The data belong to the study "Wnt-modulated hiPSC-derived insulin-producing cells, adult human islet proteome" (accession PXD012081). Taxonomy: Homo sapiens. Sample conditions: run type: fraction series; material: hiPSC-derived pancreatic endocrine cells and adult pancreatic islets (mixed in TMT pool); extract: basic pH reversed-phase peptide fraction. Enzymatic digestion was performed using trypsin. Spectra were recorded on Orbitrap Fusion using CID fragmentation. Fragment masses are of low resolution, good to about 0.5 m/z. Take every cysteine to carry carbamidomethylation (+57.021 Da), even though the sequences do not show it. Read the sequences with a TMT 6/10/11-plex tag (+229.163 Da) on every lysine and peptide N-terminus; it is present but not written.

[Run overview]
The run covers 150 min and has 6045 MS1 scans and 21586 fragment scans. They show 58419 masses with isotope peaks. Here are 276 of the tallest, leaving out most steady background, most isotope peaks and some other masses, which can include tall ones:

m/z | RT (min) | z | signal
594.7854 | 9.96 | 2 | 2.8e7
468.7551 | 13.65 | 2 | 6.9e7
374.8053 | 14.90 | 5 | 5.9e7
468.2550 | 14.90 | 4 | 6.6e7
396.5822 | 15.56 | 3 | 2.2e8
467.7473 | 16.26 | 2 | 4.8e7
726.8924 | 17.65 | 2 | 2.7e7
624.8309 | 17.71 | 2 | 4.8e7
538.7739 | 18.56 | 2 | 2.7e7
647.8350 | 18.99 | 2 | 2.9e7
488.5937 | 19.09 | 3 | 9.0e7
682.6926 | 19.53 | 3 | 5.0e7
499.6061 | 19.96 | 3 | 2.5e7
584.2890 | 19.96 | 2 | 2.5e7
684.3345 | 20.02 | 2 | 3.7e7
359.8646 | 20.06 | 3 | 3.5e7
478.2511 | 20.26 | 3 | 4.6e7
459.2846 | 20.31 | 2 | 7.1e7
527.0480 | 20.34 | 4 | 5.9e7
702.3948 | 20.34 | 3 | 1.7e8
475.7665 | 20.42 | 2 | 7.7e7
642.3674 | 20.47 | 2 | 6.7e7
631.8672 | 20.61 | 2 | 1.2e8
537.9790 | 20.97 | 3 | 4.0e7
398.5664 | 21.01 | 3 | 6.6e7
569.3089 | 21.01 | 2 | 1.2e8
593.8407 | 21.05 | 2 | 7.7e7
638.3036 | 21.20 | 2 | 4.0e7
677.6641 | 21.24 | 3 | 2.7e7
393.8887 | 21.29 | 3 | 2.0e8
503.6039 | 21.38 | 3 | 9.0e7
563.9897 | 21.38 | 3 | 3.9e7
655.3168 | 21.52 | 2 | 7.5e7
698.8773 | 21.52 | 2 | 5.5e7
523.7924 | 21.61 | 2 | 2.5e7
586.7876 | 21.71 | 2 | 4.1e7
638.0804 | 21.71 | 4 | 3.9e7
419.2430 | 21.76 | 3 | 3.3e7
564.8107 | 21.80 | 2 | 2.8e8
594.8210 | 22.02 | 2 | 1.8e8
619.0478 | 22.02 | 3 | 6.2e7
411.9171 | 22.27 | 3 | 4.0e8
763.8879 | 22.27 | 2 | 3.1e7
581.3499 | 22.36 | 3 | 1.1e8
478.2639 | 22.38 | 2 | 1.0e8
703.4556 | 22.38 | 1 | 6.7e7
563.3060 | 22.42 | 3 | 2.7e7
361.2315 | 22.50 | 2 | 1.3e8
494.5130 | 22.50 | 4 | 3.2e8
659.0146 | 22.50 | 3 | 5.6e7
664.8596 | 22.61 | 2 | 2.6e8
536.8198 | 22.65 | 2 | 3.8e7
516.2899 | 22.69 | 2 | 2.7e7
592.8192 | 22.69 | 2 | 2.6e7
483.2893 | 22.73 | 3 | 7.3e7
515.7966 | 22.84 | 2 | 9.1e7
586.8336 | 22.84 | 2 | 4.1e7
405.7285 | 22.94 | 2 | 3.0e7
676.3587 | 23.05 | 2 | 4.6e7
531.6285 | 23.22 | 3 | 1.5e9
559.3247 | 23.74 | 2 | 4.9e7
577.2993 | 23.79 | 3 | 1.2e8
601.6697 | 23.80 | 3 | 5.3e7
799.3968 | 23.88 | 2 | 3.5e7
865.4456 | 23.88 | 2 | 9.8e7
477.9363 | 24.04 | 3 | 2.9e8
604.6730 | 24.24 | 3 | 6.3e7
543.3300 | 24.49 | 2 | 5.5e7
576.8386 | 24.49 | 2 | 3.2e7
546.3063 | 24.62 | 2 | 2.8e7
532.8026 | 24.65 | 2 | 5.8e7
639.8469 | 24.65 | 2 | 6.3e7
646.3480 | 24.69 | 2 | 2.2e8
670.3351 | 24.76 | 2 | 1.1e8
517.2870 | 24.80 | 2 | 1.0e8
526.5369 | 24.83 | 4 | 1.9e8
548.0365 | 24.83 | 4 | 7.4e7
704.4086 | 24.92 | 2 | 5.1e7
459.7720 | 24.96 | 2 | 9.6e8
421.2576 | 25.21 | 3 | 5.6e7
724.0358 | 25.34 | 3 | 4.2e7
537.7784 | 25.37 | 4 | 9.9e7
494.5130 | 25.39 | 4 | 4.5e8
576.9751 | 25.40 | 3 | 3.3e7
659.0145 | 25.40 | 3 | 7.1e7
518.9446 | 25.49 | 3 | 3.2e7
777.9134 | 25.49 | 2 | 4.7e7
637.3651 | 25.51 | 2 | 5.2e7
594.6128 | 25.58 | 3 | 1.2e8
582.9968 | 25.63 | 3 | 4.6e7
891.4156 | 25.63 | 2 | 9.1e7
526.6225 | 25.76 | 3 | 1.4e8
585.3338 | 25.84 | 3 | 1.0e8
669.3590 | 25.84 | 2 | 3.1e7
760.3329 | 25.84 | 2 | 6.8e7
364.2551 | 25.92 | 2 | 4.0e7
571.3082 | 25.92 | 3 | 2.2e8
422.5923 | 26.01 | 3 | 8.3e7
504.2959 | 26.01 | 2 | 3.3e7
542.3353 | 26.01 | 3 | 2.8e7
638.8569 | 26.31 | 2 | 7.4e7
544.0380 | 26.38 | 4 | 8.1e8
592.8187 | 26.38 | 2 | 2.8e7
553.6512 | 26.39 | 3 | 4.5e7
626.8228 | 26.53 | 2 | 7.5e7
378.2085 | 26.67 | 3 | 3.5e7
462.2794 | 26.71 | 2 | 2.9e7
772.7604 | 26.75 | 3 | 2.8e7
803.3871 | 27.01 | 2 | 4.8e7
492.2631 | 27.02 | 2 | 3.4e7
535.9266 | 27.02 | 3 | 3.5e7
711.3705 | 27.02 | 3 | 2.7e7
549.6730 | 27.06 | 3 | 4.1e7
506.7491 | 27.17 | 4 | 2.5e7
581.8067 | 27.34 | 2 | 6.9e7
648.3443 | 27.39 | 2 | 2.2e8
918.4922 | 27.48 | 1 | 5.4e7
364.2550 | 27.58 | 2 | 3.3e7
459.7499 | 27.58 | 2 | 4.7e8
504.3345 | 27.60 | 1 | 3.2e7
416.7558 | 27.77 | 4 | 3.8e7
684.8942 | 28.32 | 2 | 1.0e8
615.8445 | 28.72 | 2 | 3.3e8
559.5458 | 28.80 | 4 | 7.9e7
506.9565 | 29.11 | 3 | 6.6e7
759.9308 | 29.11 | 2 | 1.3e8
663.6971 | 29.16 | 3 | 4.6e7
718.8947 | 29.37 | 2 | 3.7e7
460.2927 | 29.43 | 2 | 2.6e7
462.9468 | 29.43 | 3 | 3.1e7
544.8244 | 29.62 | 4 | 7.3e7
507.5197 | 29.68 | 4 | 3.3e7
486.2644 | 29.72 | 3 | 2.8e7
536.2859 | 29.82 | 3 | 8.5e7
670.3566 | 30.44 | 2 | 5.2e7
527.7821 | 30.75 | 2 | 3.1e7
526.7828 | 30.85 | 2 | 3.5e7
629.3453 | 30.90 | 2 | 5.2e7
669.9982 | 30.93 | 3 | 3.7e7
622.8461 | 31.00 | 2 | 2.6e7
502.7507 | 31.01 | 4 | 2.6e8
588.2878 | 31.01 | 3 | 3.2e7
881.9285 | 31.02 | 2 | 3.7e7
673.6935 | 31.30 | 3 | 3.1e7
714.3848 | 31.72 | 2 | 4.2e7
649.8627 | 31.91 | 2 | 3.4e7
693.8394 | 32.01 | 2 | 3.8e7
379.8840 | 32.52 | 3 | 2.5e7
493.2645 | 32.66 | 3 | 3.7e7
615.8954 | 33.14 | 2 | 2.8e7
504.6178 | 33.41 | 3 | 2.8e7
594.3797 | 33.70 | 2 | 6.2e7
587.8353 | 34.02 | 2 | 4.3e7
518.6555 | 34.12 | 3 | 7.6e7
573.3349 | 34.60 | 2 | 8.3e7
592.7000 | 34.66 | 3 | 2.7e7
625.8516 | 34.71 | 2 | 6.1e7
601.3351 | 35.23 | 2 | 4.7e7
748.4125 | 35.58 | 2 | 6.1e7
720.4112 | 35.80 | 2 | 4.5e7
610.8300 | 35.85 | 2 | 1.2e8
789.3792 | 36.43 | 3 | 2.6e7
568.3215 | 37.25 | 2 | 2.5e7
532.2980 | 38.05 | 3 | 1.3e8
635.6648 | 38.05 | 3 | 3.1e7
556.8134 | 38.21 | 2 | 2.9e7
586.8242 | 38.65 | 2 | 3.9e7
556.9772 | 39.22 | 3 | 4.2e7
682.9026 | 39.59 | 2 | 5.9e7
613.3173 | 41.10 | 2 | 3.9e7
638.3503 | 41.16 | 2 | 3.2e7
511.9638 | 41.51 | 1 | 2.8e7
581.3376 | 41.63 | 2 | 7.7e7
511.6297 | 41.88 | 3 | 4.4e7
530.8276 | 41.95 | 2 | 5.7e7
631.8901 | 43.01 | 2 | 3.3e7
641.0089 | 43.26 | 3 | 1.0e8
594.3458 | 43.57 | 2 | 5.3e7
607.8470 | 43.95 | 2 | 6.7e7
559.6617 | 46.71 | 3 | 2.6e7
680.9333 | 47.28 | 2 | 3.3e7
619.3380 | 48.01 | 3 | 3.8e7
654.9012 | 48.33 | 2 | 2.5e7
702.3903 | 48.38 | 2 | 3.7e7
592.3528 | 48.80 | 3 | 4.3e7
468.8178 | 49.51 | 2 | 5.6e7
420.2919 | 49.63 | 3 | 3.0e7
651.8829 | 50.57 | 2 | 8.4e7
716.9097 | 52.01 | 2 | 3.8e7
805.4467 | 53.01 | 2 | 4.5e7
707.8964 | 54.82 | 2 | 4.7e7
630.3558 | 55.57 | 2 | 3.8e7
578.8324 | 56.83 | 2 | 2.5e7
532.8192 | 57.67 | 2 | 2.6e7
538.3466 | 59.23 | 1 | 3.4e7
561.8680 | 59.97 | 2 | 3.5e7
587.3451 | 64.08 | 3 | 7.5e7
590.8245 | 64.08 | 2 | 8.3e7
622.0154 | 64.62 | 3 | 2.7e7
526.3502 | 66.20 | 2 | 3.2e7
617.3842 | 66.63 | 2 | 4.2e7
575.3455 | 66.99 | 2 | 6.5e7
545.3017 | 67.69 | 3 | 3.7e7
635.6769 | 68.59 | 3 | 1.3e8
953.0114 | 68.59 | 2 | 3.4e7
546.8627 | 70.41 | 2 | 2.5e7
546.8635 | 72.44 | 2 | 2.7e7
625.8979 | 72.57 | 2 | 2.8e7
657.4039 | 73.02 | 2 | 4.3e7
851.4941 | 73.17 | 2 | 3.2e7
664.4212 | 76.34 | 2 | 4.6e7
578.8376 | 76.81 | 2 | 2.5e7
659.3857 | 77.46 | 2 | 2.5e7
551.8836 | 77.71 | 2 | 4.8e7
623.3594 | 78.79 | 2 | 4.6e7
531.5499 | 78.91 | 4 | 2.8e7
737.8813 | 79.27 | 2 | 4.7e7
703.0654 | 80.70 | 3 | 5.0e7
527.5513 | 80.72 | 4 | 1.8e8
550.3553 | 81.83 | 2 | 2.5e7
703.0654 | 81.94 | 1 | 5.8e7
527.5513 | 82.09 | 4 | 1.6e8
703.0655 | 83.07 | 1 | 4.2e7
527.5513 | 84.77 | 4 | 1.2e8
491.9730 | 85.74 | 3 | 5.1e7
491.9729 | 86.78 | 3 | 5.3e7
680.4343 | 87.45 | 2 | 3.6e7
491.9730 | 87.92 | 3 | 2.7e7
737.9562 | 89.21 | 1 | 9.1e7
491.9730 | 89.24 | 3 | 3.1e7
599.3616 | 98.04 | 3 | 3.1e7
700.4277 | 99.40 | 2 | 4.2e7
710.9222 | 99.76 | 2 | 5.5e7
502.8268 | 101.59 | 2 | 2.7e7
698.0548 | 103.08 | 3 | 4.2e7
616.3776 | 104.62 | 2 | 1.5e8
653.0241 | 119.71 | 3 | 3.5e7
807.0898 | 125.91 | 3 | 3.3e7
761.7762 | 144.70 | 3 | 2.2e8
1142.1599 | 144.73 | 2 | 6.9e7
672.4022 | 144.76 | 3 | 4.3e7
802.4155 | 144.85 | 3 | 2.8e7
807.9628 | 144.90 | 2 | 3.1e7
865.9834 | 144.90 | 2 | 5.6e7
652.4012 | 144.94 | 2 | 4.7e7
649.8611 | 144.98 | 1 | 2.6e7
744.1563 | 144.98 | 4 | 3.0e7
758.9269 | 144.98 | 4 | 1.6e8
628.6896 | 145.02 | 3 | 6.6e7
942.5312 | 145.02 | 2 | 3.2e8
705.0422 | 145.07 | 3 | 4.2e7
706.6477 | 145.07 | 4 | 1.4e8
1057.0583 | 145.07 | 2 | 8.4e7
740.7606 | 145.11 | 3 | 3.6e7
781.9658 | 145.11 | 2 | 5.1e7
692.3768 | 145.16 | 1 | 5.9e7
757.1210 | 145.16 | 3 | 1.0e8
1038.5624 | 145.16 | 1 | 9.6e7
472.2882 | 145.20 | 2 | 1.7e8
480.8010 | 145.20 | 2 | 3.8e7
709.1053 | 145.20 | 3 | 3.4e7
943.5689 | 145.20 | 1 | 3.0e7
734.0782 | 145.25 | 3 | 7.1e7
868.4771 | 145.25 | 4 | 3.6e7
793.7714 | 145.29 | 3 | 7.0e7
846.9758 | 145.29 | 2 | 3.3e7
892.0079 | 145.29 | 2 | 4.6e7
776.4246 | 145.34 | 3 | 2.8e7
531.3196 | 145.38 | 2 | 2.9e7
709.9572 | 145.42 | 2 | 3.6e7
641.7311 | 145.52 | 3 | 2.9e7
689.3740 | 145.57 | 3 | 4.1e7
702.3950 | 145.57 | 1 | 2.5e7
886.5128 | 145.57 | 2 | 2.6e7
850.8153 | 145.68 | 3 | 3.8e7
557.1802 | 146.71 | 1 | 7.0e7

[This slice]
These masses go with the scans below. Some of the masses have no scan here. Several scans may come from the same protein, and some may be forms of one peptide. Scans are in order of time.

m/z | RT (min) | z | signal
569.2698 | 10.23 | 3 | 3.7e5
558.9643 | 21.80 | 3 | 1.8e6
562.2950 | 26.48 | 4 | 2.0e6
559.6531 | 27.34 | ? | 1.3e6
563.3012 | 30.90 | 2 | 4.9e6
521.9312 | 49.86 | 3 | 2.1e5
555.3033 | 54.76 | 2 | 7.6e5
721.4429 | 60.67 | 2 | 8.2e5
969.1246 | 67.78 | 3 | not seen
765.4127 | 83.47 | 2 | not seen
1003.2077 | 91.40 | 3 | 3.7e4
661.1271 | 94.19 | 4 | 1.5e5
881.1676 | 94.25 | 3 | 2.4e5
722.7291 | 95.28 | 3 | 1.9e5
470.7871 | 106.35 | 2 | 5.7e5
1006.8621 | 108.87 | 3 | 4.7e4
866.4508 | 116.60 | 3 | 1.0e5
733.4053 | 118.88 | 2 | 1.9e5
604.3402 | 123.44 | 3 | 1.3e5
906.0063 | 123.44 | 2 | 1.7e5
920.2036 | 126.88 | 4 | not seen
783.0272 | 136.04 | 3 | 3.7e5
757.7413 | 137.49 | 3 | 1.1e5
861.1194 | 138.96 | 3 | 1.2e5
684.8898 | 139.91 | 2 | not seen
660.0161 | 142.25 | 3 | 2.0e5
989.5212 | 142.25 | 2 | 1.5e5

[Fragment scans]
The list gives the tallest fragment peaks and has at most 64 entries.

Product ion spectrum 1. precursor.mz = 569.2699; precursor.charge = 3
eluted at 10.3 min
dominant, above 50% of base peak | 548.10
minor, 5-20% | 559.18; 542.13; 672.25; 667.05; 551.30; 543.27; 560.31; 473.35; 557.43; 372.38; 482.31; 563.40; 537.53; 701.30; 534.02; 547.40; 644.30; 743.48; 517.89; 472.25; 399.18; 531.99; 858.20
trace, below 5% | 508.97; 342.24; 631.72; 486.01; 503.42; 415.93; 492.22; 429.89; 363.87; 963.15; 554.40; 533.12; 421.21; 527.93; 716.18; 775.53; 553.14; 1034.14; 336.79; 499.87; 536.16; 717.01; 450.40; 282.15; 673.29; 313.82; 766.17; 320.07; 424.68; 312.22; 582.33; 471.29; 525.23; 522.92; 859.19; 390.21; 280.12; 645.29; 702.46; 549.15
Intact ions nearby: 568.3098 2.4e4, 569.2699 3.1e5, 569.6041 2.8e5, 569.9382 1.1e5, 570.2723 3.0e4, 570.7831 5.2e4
Fragment ions:
559.18 → y4
542.13 → y4-NH3
672.25 → y5
473.35 → b8-H2O++
482.31 → b8++
701.30 → b6
644.30 → b5
472.25 → b3
399.18 → y3
673.29 → y5 13C
645.29 → b5 13C
702.46 → b6 13C
Sequence: NGAATGM[Oxidation]DAICSHR (99%)

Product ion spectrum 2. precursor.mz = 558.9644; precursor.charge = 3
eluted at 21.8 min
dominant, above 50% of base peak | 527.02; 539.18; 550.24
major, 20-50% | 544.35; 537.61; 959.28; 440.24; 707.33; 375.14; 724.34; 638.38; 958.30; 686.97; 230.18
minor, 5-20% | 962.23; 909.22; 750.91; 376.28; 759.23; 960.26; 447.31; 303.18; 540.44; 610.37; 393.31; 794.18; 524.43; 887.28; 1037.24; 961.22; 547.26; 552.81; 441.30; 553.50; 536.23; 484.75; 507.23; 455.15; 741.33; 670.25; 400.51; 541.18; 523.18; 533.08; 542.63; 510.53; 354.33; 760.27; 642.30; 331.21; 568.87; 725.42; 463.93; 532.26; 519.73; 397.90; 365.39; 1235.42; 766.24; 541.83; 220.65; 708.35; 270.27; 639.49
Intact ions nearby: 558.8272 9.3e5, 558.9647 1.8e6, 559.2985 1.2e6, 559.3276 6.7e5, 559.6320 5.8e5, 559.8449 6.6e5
Fragment ions:
539.18 → y4
544.35 → b4
440.24 → y3
707.33 → b5
638.38 → y5
686.97 → b11++
750.91 → b12++
303.18 → y2
484.75 → y8++
455.15 → b7++
568.87 → b9++
397.90 → b6++
220.65 → y3++
708.35 → b5 13C
270.27 → y4++
639.49 → y5 13C
Sequence: AVSGYSDQVVHQR (99%)

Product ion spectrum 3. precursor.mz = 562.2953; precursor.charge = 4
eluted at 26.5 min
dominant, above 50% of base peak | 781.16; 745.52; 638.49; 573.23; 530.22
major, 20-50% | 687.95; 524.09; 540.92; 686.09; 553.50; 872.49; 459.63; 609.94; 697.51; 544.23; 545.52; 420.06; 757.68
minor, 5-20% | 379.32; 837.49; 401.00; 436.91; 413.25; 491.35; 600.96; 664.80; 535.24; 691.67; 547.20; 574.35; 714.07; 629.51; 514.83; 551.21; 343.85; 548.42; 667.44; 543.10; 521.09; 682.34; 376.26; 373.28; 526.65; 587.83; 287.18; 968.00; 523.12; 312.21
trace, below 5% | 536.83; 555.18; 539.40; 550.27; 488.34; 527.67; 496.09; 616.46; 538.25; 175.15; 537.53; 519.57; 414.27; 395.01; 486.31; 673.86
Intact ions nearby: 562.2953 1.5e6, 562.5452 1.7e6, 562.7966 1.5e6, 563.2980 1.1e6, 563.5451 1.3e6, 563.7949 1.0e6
Fragment ions:
781.16 → b12++
745.52 → b11++
638.49 → b9++
573.23 → y4
687.95 → b10++
524.09 → b6++
686.09 → y5
872.49 → y7
609.94 → b8++
379.32 → y6++
837.49 → b13++
401.00 → y11+++
436.91 → y7++
413.25 → y3
600.96 → y11++ or b8-H2O++
664.80 → y13++
691.67 → b16+++
574.35 → y4 13C
629.51 → b9-H2O++
514.83 → y9++
343.85 → y5++ or y9+++
287.18 → y4++
968.00 → b15++
312.21 → y2
555.18 → y4-H2O
488.34 → b5++
175.15 → y1
414.27 → y3 13C
486.31 → y8++
Sequence: SEKDGAATGVDAICTHR (98%)

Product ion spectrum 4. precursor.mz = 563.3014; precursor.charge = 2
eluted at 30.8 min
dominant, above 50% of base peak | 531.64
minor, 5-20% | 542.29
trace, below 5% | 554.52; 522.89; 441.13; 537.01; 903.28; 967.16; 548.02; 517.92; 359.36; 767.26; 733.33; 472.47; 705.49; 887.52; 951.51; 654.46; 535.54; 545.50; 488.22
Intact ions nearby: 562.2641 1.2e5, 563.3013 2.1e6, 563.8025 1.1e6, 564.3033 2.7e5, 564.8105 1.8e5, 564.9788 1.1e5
Fragment ions:
554.52 → precursor-H2O++
Sequence: EIFNM[Oxidation]AR (90%)

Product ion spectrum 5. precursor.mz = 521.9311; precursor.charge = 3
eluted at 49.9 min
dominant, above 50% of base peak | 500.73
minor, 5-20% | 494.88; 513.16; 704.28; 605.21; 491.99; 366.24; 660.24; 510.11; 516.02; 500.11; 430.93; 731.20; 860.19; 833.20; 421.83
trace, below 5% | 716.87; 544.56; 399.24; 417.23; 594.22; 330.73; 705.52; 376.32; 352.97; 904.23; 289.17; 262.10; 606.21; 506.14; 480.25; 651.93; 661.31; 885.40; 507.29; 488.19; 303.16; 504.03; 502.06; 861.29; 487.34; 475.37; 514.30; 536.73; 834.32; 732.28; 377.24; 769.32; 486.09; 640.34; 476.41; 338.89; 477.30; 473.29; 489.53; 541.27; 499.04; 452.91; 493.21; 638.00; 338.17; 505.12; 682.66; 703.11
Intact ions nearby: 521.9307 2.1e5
Fragment ions:
513.16 → y4
704.28 → b4
605.21 → b3
491.99 → b2
366.24 → y6++
660.24 → y5
731.20 → y6
860.19 → y7
833.20 → b5
399.24 → y3
417.23 → b5++
594.22 → y10++
330.73 → y5++
904.23 → b6
262.10 → y2
606.21 → b3 13C
480.25 → y8++
651.93 → b9++
661.31 → y5 13C
861.29 → y7 13C
514.30 → y4 13C
834.32 → b5 13C
732.28 → y6 13C
Sequence: M[Oxidation]DLVEAFNHSR (99%)

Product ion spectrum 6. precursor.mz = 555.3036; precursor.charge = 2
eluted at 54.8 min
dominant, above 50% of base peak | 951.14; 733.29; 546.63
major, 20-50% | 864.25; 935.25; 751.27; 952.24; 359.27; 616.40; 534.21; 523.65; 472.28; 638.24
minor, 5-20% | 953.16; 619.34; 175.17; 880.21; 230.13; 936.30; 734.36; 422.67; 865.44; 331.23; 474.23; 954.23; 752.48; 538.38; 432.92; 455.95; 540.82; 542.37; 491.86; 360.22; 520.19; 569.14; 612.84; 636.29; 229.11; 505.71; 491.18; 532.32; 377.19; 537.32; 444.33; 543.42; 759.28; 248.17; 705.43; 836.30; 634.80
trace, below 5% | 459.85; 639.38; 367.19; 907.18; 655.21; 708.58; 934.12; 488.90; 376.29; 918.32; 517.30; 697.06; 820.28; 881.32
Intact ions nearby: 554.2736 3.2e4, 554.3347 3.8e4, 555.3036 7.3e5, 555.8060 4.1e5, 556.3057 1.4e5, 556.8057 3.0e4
Fragment ions:
733.29 → b4
546.63 → precursor-H2O++
864.25 → b5
935.25 → b6
751.27 → y6
359.27 → b1
472.28 → b2
638.24 → y5
619.34 → b3
175.17 → y1
936.30 → b6 13C
734.36 → b4 13C
865.44 → b5 13C
331.23 → a1
474.23 → y4-NH3
229.11 → y2-NH3
491.18 → y4
377.19 → y3
444.33 → a2
639.38 → y5 13C
376.29 → y6++
918.32 → b6-NH3
Sequence: EIFNMAR (99%)

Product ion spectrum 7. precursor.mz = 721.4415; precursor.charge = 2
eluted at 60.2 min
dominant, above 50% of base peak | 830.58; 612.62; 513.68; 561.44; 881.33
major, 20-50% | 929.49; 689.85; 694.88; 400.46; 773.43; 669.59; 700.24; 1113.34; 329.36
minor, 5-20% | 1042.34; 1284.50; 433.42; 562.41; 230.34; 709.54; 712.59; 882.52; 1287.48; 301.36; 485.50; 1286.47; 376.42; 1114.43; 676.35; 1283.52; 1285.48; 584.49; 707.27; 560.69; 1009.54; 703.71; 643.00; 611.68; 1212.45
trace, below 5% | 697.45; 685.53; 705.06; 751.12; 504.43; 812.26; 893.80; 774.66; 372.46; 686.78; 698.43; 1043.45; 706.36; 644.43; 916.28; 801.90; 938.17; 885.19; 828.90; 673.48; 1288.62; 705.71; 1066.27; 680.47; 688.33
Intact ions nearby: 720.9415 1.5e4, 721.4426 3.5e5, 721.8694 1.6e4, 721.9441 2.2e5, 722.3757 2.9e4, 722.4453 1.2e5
Fragment ions: none made
Sequence: unknown

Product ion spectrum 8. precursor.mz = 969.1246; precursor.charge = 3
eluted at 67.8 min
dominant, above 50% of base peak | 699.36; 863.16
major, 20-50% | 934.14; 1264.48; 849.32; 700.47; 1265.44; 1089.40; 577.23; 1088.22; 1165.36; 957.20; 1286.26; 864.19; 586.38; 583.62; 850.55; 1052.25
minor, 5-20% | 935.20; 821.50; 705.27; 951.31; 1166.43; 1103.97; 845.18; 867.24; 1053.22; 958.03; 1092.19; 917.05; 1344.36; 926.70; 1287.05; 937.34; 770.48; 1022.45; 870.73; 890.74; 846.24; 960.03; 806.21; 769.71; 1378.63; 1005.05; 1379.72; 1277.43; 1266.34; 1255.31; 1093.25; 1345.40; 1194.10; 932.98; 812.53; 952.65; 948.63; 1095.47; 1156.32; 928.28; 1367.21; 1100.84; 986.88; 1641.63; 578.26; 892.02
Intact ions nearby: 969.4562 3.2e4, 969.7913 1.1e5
Fragment ions:
699.36 → b4
863.16 → y8
934.14 → y9
1264.48 → b10
849.32 → b6-H2O
700.47 → b4 13C
1265.44 → b10 13C
577.23 → y5
1165.36 → b9 or b20++
1286.26 → b23++
864.19 → y8 13C
1052.25 → b8
935.20 → y9 13C
821.50 → y15++
705.27 → y6
951.31 → b15++
1103.97 → y21++
845.18 → y8-H2O
867.24 → b6
1053.22 → b8 13C
1092.19 → y11
870.73 → y16++
806.21 → y7
769.71 → b12++
1378.63 → b11
1005.05 → y10
1379.72 → b11 13C
1093.25 → y11 13C
1367.21 → y13
1100.84 → b19++
1641.63 → y15
578.26 → y5 13C
Sequence: EQVLPAGQIVNCDCSAAGTQGNACR (99%)

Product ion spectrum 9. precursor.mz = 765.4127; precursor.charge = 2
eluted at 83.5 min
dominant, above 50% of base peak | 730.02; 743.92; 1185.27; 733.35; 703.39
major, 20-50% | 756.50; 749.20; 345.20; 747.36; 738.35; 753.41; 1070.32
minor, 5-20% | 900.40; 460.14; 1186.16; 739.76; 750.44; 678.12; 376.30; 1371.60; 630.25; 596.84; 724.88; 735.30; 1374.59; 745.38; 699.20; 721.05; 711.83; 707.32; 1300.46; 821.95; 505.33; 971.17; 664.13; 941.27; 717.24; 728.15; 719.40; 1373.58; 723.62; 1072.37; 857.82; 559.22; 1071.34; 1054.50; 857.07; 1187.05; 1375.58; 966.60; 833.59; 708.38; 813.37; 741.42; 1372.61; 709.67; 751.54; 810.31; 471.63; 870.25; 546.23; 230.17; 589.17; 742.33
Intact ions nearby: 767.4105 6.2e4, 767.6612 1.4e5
Fragment ions:
1185.27 → y11
756.50 → precursor-H2O++
345.20 → b1
1070.32 → y10
900.40 → y8
460.14 → b2
1186.16 → y11 13C
630.25 → b4
699.20 → a5
941.27 → b7
1072.37 → b8
559.22 → b3
1071.34 → y10 13C
1054.50 → b8-H2O
810.31 → b6-H2O
589.17 → y5
Sequence: N[Deamidated]DVAPTLMSVPR (99%)

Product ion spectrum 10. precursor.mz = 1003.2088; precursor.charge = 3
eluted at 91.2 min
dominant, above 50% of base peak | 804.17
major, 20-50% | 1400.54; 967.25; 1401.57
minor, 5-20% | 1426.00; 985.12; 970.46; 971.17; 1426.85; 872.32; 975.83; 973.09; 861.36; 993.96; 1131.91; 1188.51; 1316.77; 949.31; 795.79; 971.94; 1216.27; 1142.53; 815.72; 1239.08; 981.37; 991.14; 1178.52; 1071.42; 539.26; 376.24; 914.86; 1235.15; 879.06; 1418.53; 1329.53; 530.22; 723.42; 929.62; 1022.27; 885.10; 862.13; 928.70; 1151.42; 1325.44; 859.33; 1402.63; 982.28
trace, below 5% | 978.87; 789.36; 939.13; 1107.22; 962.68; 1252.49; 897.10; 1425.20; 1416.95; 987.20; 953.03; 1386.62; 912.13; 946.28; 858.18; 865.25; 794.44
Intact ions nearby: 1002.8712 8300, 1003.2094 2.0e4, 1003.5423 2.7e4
Fragment ions:
872.32 → b11++
861.36 → y12++
993.96 → b13++
1131.91 → b15++
1188.51 → b16++
1316.77 → b18++
376.24 → y1
1325.44 → y18++
Sequence: EQESEKPSQELLEYNIQQK (80%)

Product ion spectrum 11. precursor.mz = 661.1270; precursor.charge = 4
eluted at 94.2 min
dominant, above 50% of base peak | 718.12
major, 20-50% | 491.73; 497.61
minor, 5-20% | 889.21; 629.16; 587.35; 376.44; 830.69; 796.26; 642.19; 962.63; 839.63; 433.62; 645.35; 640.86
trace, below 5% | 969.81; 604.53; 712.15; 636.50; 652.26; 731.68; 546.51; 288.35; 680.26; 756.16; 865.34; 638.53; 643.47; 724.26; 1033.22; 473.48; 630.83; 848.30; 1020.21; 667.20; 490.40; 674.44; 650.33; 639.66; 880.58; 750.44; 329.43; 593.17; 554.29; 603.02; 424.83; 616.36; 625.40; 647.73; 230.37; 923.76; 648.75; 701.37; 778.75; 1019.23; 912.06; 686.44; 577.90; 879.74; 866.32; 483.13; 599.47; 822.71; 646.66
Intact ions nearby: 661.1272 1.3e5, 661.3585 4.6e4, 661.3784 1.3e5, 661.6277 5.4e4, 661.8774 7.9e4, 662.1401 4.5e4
Fragment ions:
497.61 → b5++
889.21 → b13++
587.35 → y3-NH3
376.44 → y1
830.69 → b12-H2O++
796.26 → b11++
962.63 → b14++
839.63 → b12++
604.53 → y3
636.50 → b4
731.68 → b10++
638.53 → b8++
473.48 → y2-H2O
667.20 → b9++
329.43 → b1
Sequence: VPPIKPNAGEESVM[Oxidation]NLDK (99%)

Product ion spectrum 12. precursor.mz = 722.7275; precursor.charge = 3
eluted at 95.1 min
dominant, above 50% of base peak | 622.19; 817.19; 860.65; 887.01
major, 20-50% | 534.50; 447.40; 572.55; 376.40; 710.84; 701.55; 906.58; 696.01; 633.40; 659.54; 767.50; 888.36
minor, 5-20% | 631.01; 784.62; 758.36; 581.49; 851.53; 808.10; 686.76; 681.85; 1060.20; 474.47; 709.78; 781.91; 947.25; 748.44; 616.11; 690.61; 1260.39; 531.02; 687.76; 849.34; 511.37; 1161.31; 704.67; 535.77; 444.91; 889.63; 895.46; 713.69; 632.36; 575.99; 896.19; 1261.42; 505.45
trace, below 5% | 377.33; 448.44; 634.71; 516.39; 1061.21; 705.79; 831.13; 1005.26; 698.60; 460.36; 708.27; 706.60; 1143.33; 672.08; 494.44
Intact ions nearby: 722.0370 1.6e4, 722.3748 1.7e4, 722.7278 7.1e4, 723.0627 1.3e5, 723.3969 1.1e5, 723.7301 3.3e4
Fragment ions:
622.19 → b10-H2O++
817.19 → b14++
860.65 → b15++
887.01 → b16-H2O++
534.50 → y3
447.40 → y2
572.55 → b9-H2O++
376.40 → y1
906.58 → y7
633.40 → y4
659.54 → b11++
631.01 → b10++
784.62 → b6
758.36 → b13-H2O++
581.49 → b9++
851.53 → b15-H2O++
808.10 → b14-H2O++
474.47 → b7++
709.78 → b12++
748.44 → y5
531.02 → b8++
896.19 → b16++
377.33 → y1 13C
448.44 → y2 13C
516.39 → y3-H2O
Sequence: AADEPAYLTVGTDVSAK (99%)

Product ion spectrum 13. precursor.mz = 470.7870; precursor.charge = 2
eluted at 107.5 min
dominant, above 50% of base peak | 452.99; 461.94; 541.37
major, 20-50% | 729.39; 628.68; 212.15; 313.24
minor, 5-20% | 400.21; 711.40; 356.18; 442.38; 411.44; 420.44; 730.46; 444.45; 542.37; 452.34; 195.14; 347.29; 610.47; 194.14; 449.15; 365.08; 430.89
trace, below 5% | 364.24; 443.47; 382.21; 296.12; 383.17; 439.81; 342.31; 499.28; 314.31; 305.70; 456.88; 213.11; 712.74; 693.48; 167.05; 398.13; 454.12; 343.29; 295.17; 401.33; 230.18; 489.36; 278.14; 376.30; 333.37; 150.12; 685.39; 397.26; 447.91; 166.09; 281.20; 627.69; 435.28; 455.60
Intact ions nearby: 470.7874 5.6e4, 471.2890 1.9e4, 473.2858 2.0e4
Fragment ions: none made
Sequence: none found

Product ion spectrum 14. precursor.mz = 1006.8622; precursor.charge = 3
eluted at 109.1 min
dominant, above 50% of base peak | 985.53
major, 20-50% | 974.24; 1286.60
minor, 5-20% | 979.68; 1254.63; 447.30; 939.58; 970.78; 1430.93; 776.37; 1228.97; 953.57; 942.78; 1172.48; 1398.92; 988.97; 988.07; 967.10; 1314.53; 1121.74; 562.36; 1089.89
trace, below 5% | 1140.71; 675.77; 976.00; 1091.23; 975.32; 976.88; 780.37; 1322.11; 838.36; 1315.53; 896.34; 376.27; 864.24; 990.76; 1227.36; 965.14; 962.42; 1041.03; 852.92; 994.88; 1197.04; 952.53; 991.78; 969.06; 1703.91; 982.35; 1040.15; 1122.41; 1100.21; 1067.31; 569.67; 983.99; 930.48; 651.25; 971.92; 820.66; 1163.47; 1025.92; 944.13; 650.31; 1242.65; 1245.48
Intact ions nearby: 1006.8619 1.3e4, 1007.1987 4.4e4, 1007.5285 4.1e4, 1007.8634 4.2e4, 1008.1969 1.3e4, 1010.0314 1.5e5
Fragment ions:
1286.60 → b21++
447.30 → y2
939.58 → y6
970.78 → b7-H2O
776.37 → y5
1228.97 → b20++
1314.53 → y9
562.36 → y3
1322.11 → b22++
1315.53 → y9 13C
376.27 → y1
1703.91 → y13
971.92 → b7-H2O 13C
1242.65 → y20++
Sequence: GM[Oxidation]TRPLSTLISSSQSCQYTLDAK (99%)

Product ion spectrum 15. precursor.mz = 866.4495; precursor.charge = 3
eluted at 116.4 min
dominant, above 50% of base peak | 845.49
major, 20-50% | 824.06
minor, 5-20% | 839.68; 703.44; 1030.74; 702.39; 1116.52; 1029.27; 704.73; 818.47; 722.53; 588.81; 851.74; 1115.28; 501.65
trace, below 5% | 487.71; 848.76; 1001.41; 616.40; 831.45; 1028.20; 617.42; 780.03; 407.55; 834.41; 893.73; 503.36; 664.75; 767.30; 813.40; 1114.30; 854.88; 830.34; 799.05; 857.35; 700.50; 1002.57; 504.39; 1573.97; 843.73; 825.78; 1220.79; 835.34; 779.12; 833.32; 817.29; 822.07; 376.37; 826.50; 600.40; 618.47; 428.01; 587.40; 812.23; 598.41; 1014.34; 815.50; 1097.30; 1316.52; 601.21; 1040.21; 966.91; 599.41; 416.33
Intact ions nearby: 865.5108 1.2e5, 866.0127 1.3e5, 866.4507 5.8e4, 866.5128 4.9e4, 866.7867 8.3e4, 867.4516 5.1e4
Fragment ions:
893.73 → b12++
799.05 → y13++
700.50 → b2
Sequence: KLPGFPTQDDEVM[Oxidation]M[Oxidation]LTER (90%)

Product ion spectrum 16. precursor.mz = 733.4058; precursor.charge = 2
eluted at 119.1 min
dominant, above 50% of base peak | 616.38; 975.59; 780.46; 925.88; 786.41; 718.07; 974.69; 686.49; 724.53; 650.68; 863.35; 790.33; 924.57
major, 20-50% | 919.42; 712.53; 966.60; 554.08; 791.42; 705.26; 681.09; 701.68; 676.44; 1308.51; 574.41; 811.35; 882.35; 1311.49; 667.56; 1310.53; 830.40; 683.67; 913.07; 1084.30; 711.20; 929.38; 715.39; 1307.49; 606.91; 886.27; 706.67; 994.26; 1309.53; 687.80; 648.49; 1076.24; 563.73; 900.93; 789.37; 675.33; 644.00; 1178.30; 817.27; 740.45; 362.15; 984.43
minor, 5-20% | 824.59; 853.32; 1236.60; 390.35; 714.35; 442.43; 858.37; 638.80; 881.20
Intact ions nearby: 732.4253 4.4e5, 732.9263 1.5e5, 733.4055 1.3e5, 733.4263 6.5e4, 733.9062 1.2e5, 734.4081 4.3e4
Fragment ions:
780.46 → b5
686.49 → y6
724.53 → precursor-H2O++
863.35 → b6-H2O
929.38 → y9
362.15 → a1
390.35 → b1
858.37 → y8
Sequence: CFAGDTLLAIR (90%)

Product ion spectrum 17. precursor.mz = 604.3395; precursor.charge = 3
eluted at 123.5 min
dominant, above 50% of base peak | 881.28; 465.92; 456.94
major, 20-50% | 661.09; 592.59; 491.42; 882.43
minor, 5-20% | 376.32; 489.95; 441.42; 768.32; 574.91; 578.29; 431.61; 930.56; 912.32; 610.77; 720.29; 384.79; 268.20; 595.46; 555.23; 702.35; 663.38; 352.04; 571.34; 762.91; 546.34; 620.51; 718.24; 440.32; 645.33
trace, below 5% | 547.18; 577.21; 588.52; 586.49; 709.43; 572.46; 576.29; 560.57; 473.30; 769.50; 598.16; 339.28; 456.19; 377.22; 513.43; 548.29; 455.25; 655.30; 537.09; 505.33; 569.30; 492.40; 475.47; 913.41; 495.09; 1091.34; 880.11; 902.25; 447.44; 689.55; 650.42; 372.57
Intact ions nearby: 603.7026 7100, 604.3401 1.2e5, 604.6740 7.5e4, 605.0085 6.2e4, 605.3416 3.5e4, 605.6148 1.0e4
Fragment ions:
881.28 → b5
465.92 → y7++
456.94 → y7-H2O++
661.09 → b10++
592.59 → y3
491.42 → y2
882.43 → b5 13C
376.32 → y1
489.95 → b6++
441.42 → b5++
768.32 → b4
574.91 → b8++
930.56 → y7
610.77 → b9++
720.29 → y5
384.79 → b4++
702.35 → y5-H2O
663.38 → y4
546.34 → b7++
473.30 → y2-H2O
769.50 → b4 13C
377.22 → y1 13C
655.30 → b3
Sequence: DM[Oxidation]YLIPLGATDK (99%)

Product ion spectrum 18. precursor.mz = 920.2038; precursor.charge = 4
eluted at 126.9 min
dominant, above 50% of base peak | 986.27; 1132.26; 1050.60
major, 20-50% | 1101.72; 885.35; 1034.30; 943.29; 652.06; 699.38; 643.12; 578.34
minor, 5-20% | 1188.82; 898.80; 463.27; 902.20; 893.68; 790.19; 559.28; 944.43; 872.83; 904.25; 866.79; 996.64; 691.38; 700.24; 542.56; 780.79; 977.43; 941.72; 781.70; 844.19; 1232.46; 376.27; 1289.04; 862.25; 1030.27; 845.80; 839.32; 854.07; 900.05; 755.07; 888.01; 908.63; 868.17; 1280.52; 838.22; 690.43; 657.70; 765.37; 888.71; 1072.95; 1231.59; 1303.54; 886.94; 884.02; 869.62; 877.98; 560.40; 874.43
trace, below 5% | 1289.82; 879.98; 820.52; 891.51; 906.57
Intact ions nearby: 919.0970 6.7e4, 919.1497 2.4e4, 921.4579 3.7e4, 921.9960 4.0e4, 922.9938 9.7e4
Fragment ions:
986.27 → y15++
1132.26 → y17++
1050.60 → y16++
578.34 → y3
1188.82 → y18++
463.27 → y2
559.28 → b3
872.83 → y13++
691.38 → y4
977.43 → y15-NH3++ or y15-H2O++
1232.46 → y19++
376.27 → y1
1289.04 → y20++
1303.54 → b22++
560.40 → b3 13C
820.52 → y5-H2O
Sequence: ESLPSTVSANSLYEPEGERQDSSM[Oxidation]FLDSK (99%)

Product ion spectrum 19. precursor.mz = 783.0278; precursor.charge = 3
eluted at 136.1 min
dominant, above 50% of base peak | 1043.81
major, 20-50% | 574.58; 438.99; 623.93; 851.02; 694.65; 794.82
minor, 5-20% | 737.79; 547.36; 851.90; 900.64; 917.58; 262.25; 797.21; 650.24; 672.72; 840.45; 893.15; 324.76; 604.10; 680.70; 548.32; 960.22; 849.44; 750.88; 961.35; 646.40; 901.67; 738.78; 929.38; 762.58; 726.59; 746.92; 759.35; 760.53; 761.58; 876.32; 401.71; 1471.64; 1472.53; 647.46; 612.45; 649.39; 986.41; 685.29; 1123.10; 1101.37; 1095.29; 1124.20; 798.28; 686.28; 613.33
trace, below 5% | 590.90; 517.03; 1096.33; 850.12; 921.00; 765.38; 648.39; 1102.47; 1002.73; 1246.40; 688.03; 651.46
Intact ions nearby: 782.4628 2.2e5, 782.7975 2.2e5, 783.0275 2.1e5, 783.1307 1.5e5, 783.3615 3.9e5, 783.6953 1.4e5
Fragment ions:
1043.81 → b14++
438.99 → b5++
694.65 → b9++
262.25 → y2
797.21 → y6
650.24 → y5
840.45 → b11-H2O++
893.15 → b12++
324.76 → b3++
960.22 → y7
849.44 → b11++
876.32 → b5
1471.64 → y11
1472.53 → y11 13C
685.29 → b9-H2O++
798.28 → y6 13C
Sequence: RFDIDSCTYYFSWDSR (99%)

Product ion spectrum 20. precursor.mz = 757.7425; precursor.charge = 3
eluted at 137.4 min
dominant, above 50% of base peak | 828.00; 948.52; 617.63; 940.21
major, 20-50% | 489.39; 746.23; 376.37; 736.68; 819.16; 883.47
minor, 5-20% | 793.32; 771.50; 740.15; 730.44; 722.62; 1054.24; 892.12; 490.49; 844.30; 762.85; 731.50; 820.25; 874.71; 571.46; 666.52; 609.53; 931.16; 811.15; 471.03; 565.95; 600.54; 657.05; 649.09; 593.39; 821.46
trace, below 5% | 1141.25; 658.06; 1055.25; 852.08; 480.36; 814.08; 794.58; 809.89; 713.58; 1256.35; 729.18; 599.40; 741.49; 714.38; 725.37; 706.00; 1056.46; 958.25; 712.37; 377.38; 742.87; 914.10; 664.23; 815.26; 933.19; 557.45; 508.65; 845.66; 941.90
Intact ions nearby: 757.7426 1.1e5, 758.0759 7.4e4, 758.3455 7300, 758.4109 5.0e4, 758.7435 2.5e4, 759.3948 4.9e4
Fragment ions:
828.00 → b13++
948.52 → b15++
617.63 → y3
940.21 → b6
489.39 → y2
376.37 → y1
819.16 → b13-H2O++
793.32 → b5
771.50 → b12++
740.15 → y11++
730.44 → y4
1054.24 → b7
892.12 → b14++
490.49 → y2 13C
844.30 → y5
571.46 → b8++
666.52 → y10++
609.53 → y9++
565.95 → y8++
593.39 → b3
1055.25 → b7 13C
480.36 → b2
599.40 → y3-H2O
377.38 → y1 13C
Sequence: SYLEAFNSN[Deamidated]GNNLQLK (85%); alternatively SYLEAFNSNGN[Deamidated]NLQLK (5%)
These differ only in where the modification sits.

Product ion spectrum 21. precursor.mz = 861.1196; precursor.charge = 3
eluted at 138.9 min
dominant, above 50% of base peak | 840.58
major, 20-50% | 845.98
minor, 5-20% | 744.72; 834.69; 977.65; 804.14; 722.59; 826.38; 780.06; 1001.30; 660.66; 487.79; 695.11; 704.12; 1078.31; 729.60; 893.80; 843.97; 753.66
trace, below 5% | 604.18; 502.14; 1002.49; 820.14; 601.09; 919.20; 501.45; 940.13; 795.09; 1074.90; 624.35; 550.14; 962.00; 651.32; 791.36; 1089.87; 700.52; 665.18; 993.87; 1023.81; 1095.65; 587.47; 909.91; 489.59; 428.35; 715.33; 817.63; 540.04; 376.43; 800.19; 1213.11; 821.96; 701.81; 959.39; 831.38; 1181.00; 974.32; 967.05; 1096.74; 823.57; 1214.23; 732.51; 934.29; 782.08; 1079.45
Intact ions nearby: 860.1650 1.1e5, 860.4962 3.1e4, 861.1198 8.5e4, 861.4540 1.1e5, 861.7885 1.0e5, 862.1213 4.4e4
Fragment ions:
843.97 → b11++
700.52 → b2
587.47 → b1
Sequence: KLPGFPTQDDEVMM[Oxidation]LTER (55%); alternatively KLPGFPTQDDEVM[Oxidation]MLTER (35%)
These differ only in where the modification sits.

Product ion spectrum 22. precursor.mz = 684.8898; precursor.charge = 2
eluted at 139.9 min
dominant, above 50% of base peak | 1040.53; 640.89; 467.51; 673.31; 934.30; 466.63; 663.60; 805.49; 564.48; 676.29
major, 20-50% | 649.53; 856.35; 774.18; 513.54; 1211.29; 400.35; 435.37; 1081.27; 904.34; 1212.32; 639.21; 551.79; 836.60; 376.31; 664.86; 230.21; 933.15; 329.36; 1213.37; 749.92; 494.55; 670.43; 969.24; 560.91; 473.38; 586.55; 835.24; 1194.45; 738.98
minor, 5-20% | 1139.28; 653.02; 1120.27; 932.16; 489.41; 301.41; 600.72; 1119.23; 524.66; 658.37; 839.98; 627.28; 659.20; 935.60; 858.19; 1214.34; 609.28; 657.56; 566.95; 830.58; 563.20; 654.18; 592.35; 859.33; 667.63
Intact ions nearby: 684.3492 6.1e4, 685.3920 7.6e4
Fragment ions:
1040.53 → y8
805.49 → b5
564.48 → y4
856.35 → y6
513.54 → b3
400.35 → b2
435.37 → y3
329.36 → b1
301.41 → a1
658.37 → b4-H2O
Sequence: VAIYEEFLR (99%)

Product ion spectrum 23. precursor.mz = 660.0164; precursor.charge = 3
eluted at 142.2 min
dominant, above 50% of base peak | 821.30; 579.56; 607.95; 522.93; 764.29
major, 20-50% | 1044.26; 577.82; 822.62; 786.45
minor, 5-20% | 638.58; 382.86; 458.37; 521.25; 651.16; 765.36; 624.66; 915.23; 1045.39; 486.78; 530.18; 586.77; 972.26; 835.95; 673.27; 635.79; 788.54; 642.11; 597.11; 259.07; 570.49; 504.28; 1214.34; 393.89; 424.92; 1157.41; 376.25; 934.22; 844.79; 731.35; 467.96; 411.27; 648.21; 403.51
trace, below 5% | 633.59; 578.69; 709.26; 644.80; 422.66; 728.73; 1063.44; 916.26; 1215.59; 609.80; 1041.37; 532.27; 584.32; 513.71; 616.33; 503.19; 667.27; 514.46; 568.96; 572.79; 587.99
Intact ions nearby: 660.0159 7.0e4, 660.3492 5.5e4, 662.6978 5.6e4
Fragment ions:
821.30 → y7
579.56 → b8++
607.95 → b9++
522.93 → b7++
764.29 → y6
1044.26 → b7
786.45 → b5
382.86 → y6++
458.37 → b6++
765.36 → y6 13C
915.23 → b6
1045.39 → b7 13C
530.18 → a3
835.95 → b13-H2O++
673.27 → b4
788.54 → b12++
504.28 → y4
1157.41 → b8
467.96 → y8++
411.27 → y7++
1063.44 → y9
916.26 → b6 13C
532.27 → y9++
667.27 → y5
Sequence: LTNDIEELGPYTLDR (99%)

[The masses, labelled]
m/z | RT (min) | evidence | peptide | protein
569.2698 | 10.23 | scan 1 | NGAATGM[Oxidation]DAICSHR | MUC16
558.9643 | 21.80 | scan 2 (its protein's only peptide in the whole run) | AVSGYSDQVVHQR | INO80 (rests on one peptide)
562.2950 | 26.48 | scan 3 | SEKDGAATGVDAICTHR | MUC16
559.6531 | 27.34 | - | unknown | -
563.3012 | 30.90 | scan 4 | EIFNM[Oxidation]AR | APOB
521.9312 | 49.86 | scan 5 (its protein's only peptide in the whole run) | M[Oxidation]DLVEAFNHSR | TTF2 (rests on one peptide)
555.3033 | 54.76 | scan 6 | EIFNMAR | APOB
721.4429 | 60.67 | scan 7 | unknown | -
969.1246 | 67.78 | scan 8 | EQVLPAGQIVNCDCSAAGTQGNACR | LAMA5
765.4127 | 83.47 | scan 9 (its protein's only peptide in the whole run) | N[Deamidated]DVAPTLMSVPR | CDH1 (rests on one peptide)
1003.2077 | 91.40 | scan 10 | EQESEKPSQELLEYNIQQK (uncertain) | AKAP9, if the peptide is right
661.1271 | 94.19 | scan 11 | VPPIKPNAGEESVM[Oxidation]NLDK | SDHA
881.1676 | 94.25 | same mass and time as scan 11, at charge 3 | VPPIKPNAGEESVM[Oxidation]NLDK | SDHA
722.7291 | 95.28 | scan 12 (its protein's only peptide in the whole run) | AADEPAYLTVGTDVSAK | ARID4A (rests on one peptide)
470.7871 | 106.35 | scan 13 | unknown | -
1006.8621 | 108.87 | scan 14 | GM[Oxidation]TRPLSTLISSSQSCQYTLDAK | APOB
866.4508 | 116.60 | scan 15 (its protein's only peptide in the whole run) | KLPGFPTQDDEVM[Oxidation]M[Oxidation]LTER | DDX47 (rests on one peptide)
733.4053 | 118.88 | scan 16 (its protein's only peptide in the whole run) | CFAGDTLLAIR | E2F4 (rests on one peptide)
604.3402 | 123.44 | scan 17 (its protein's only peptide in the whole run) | DM[Oxidation]YLIPLGATDK | PHF3 (rests on one peptide)
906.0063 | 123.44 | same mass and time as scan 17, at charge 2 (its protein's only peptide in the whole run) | DM[Oxidation]YLIPLGATDK | PHF3 (rests on one peptide)
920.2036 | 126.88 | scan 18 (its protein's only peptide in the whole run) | ESLPSTVSANSLYEPEGERQDSSM[Oxidation]FLDSK | ACAP2 (rests on one peptide)
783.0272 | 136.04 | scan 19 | RFDIDSCTYYFSWDSR | IGF2R
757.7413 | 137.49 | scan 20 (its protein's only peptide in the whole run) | SYLEAFNSN[Deamidated]GNNLQLK (site uncertain) | CUZD1 (rests on one peptide)
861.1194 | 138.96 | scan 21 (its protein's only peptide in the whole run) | KLPGFPTQDDEVMM[Oxidation]LTER (site uncertain) | DDX47 (rests on one peptide)
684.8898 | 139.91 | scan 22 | VAIYEEFLR | MUC16
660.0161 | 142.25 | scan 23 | LTNDIEELGPYTLDR | MUC16
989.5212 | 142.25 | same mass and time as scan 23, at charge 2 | LTNDIEELGPYTLDR | MUC16

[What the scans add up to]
- Scans 1, 3, 22 and 23: 4 peptides of Mucin-16 (MUC16, Q8WXI7). These scans cover residues 12325-12339, 12603-12619, 12917-12930 and 14405-14413 of its 14507 residues.
- Scans 4, 6 and 14: 2 peptides of Apolipoprotein B-100 (APOB, P04114). These scans cover residues 230-252 and 428-434 of its 4563 residues.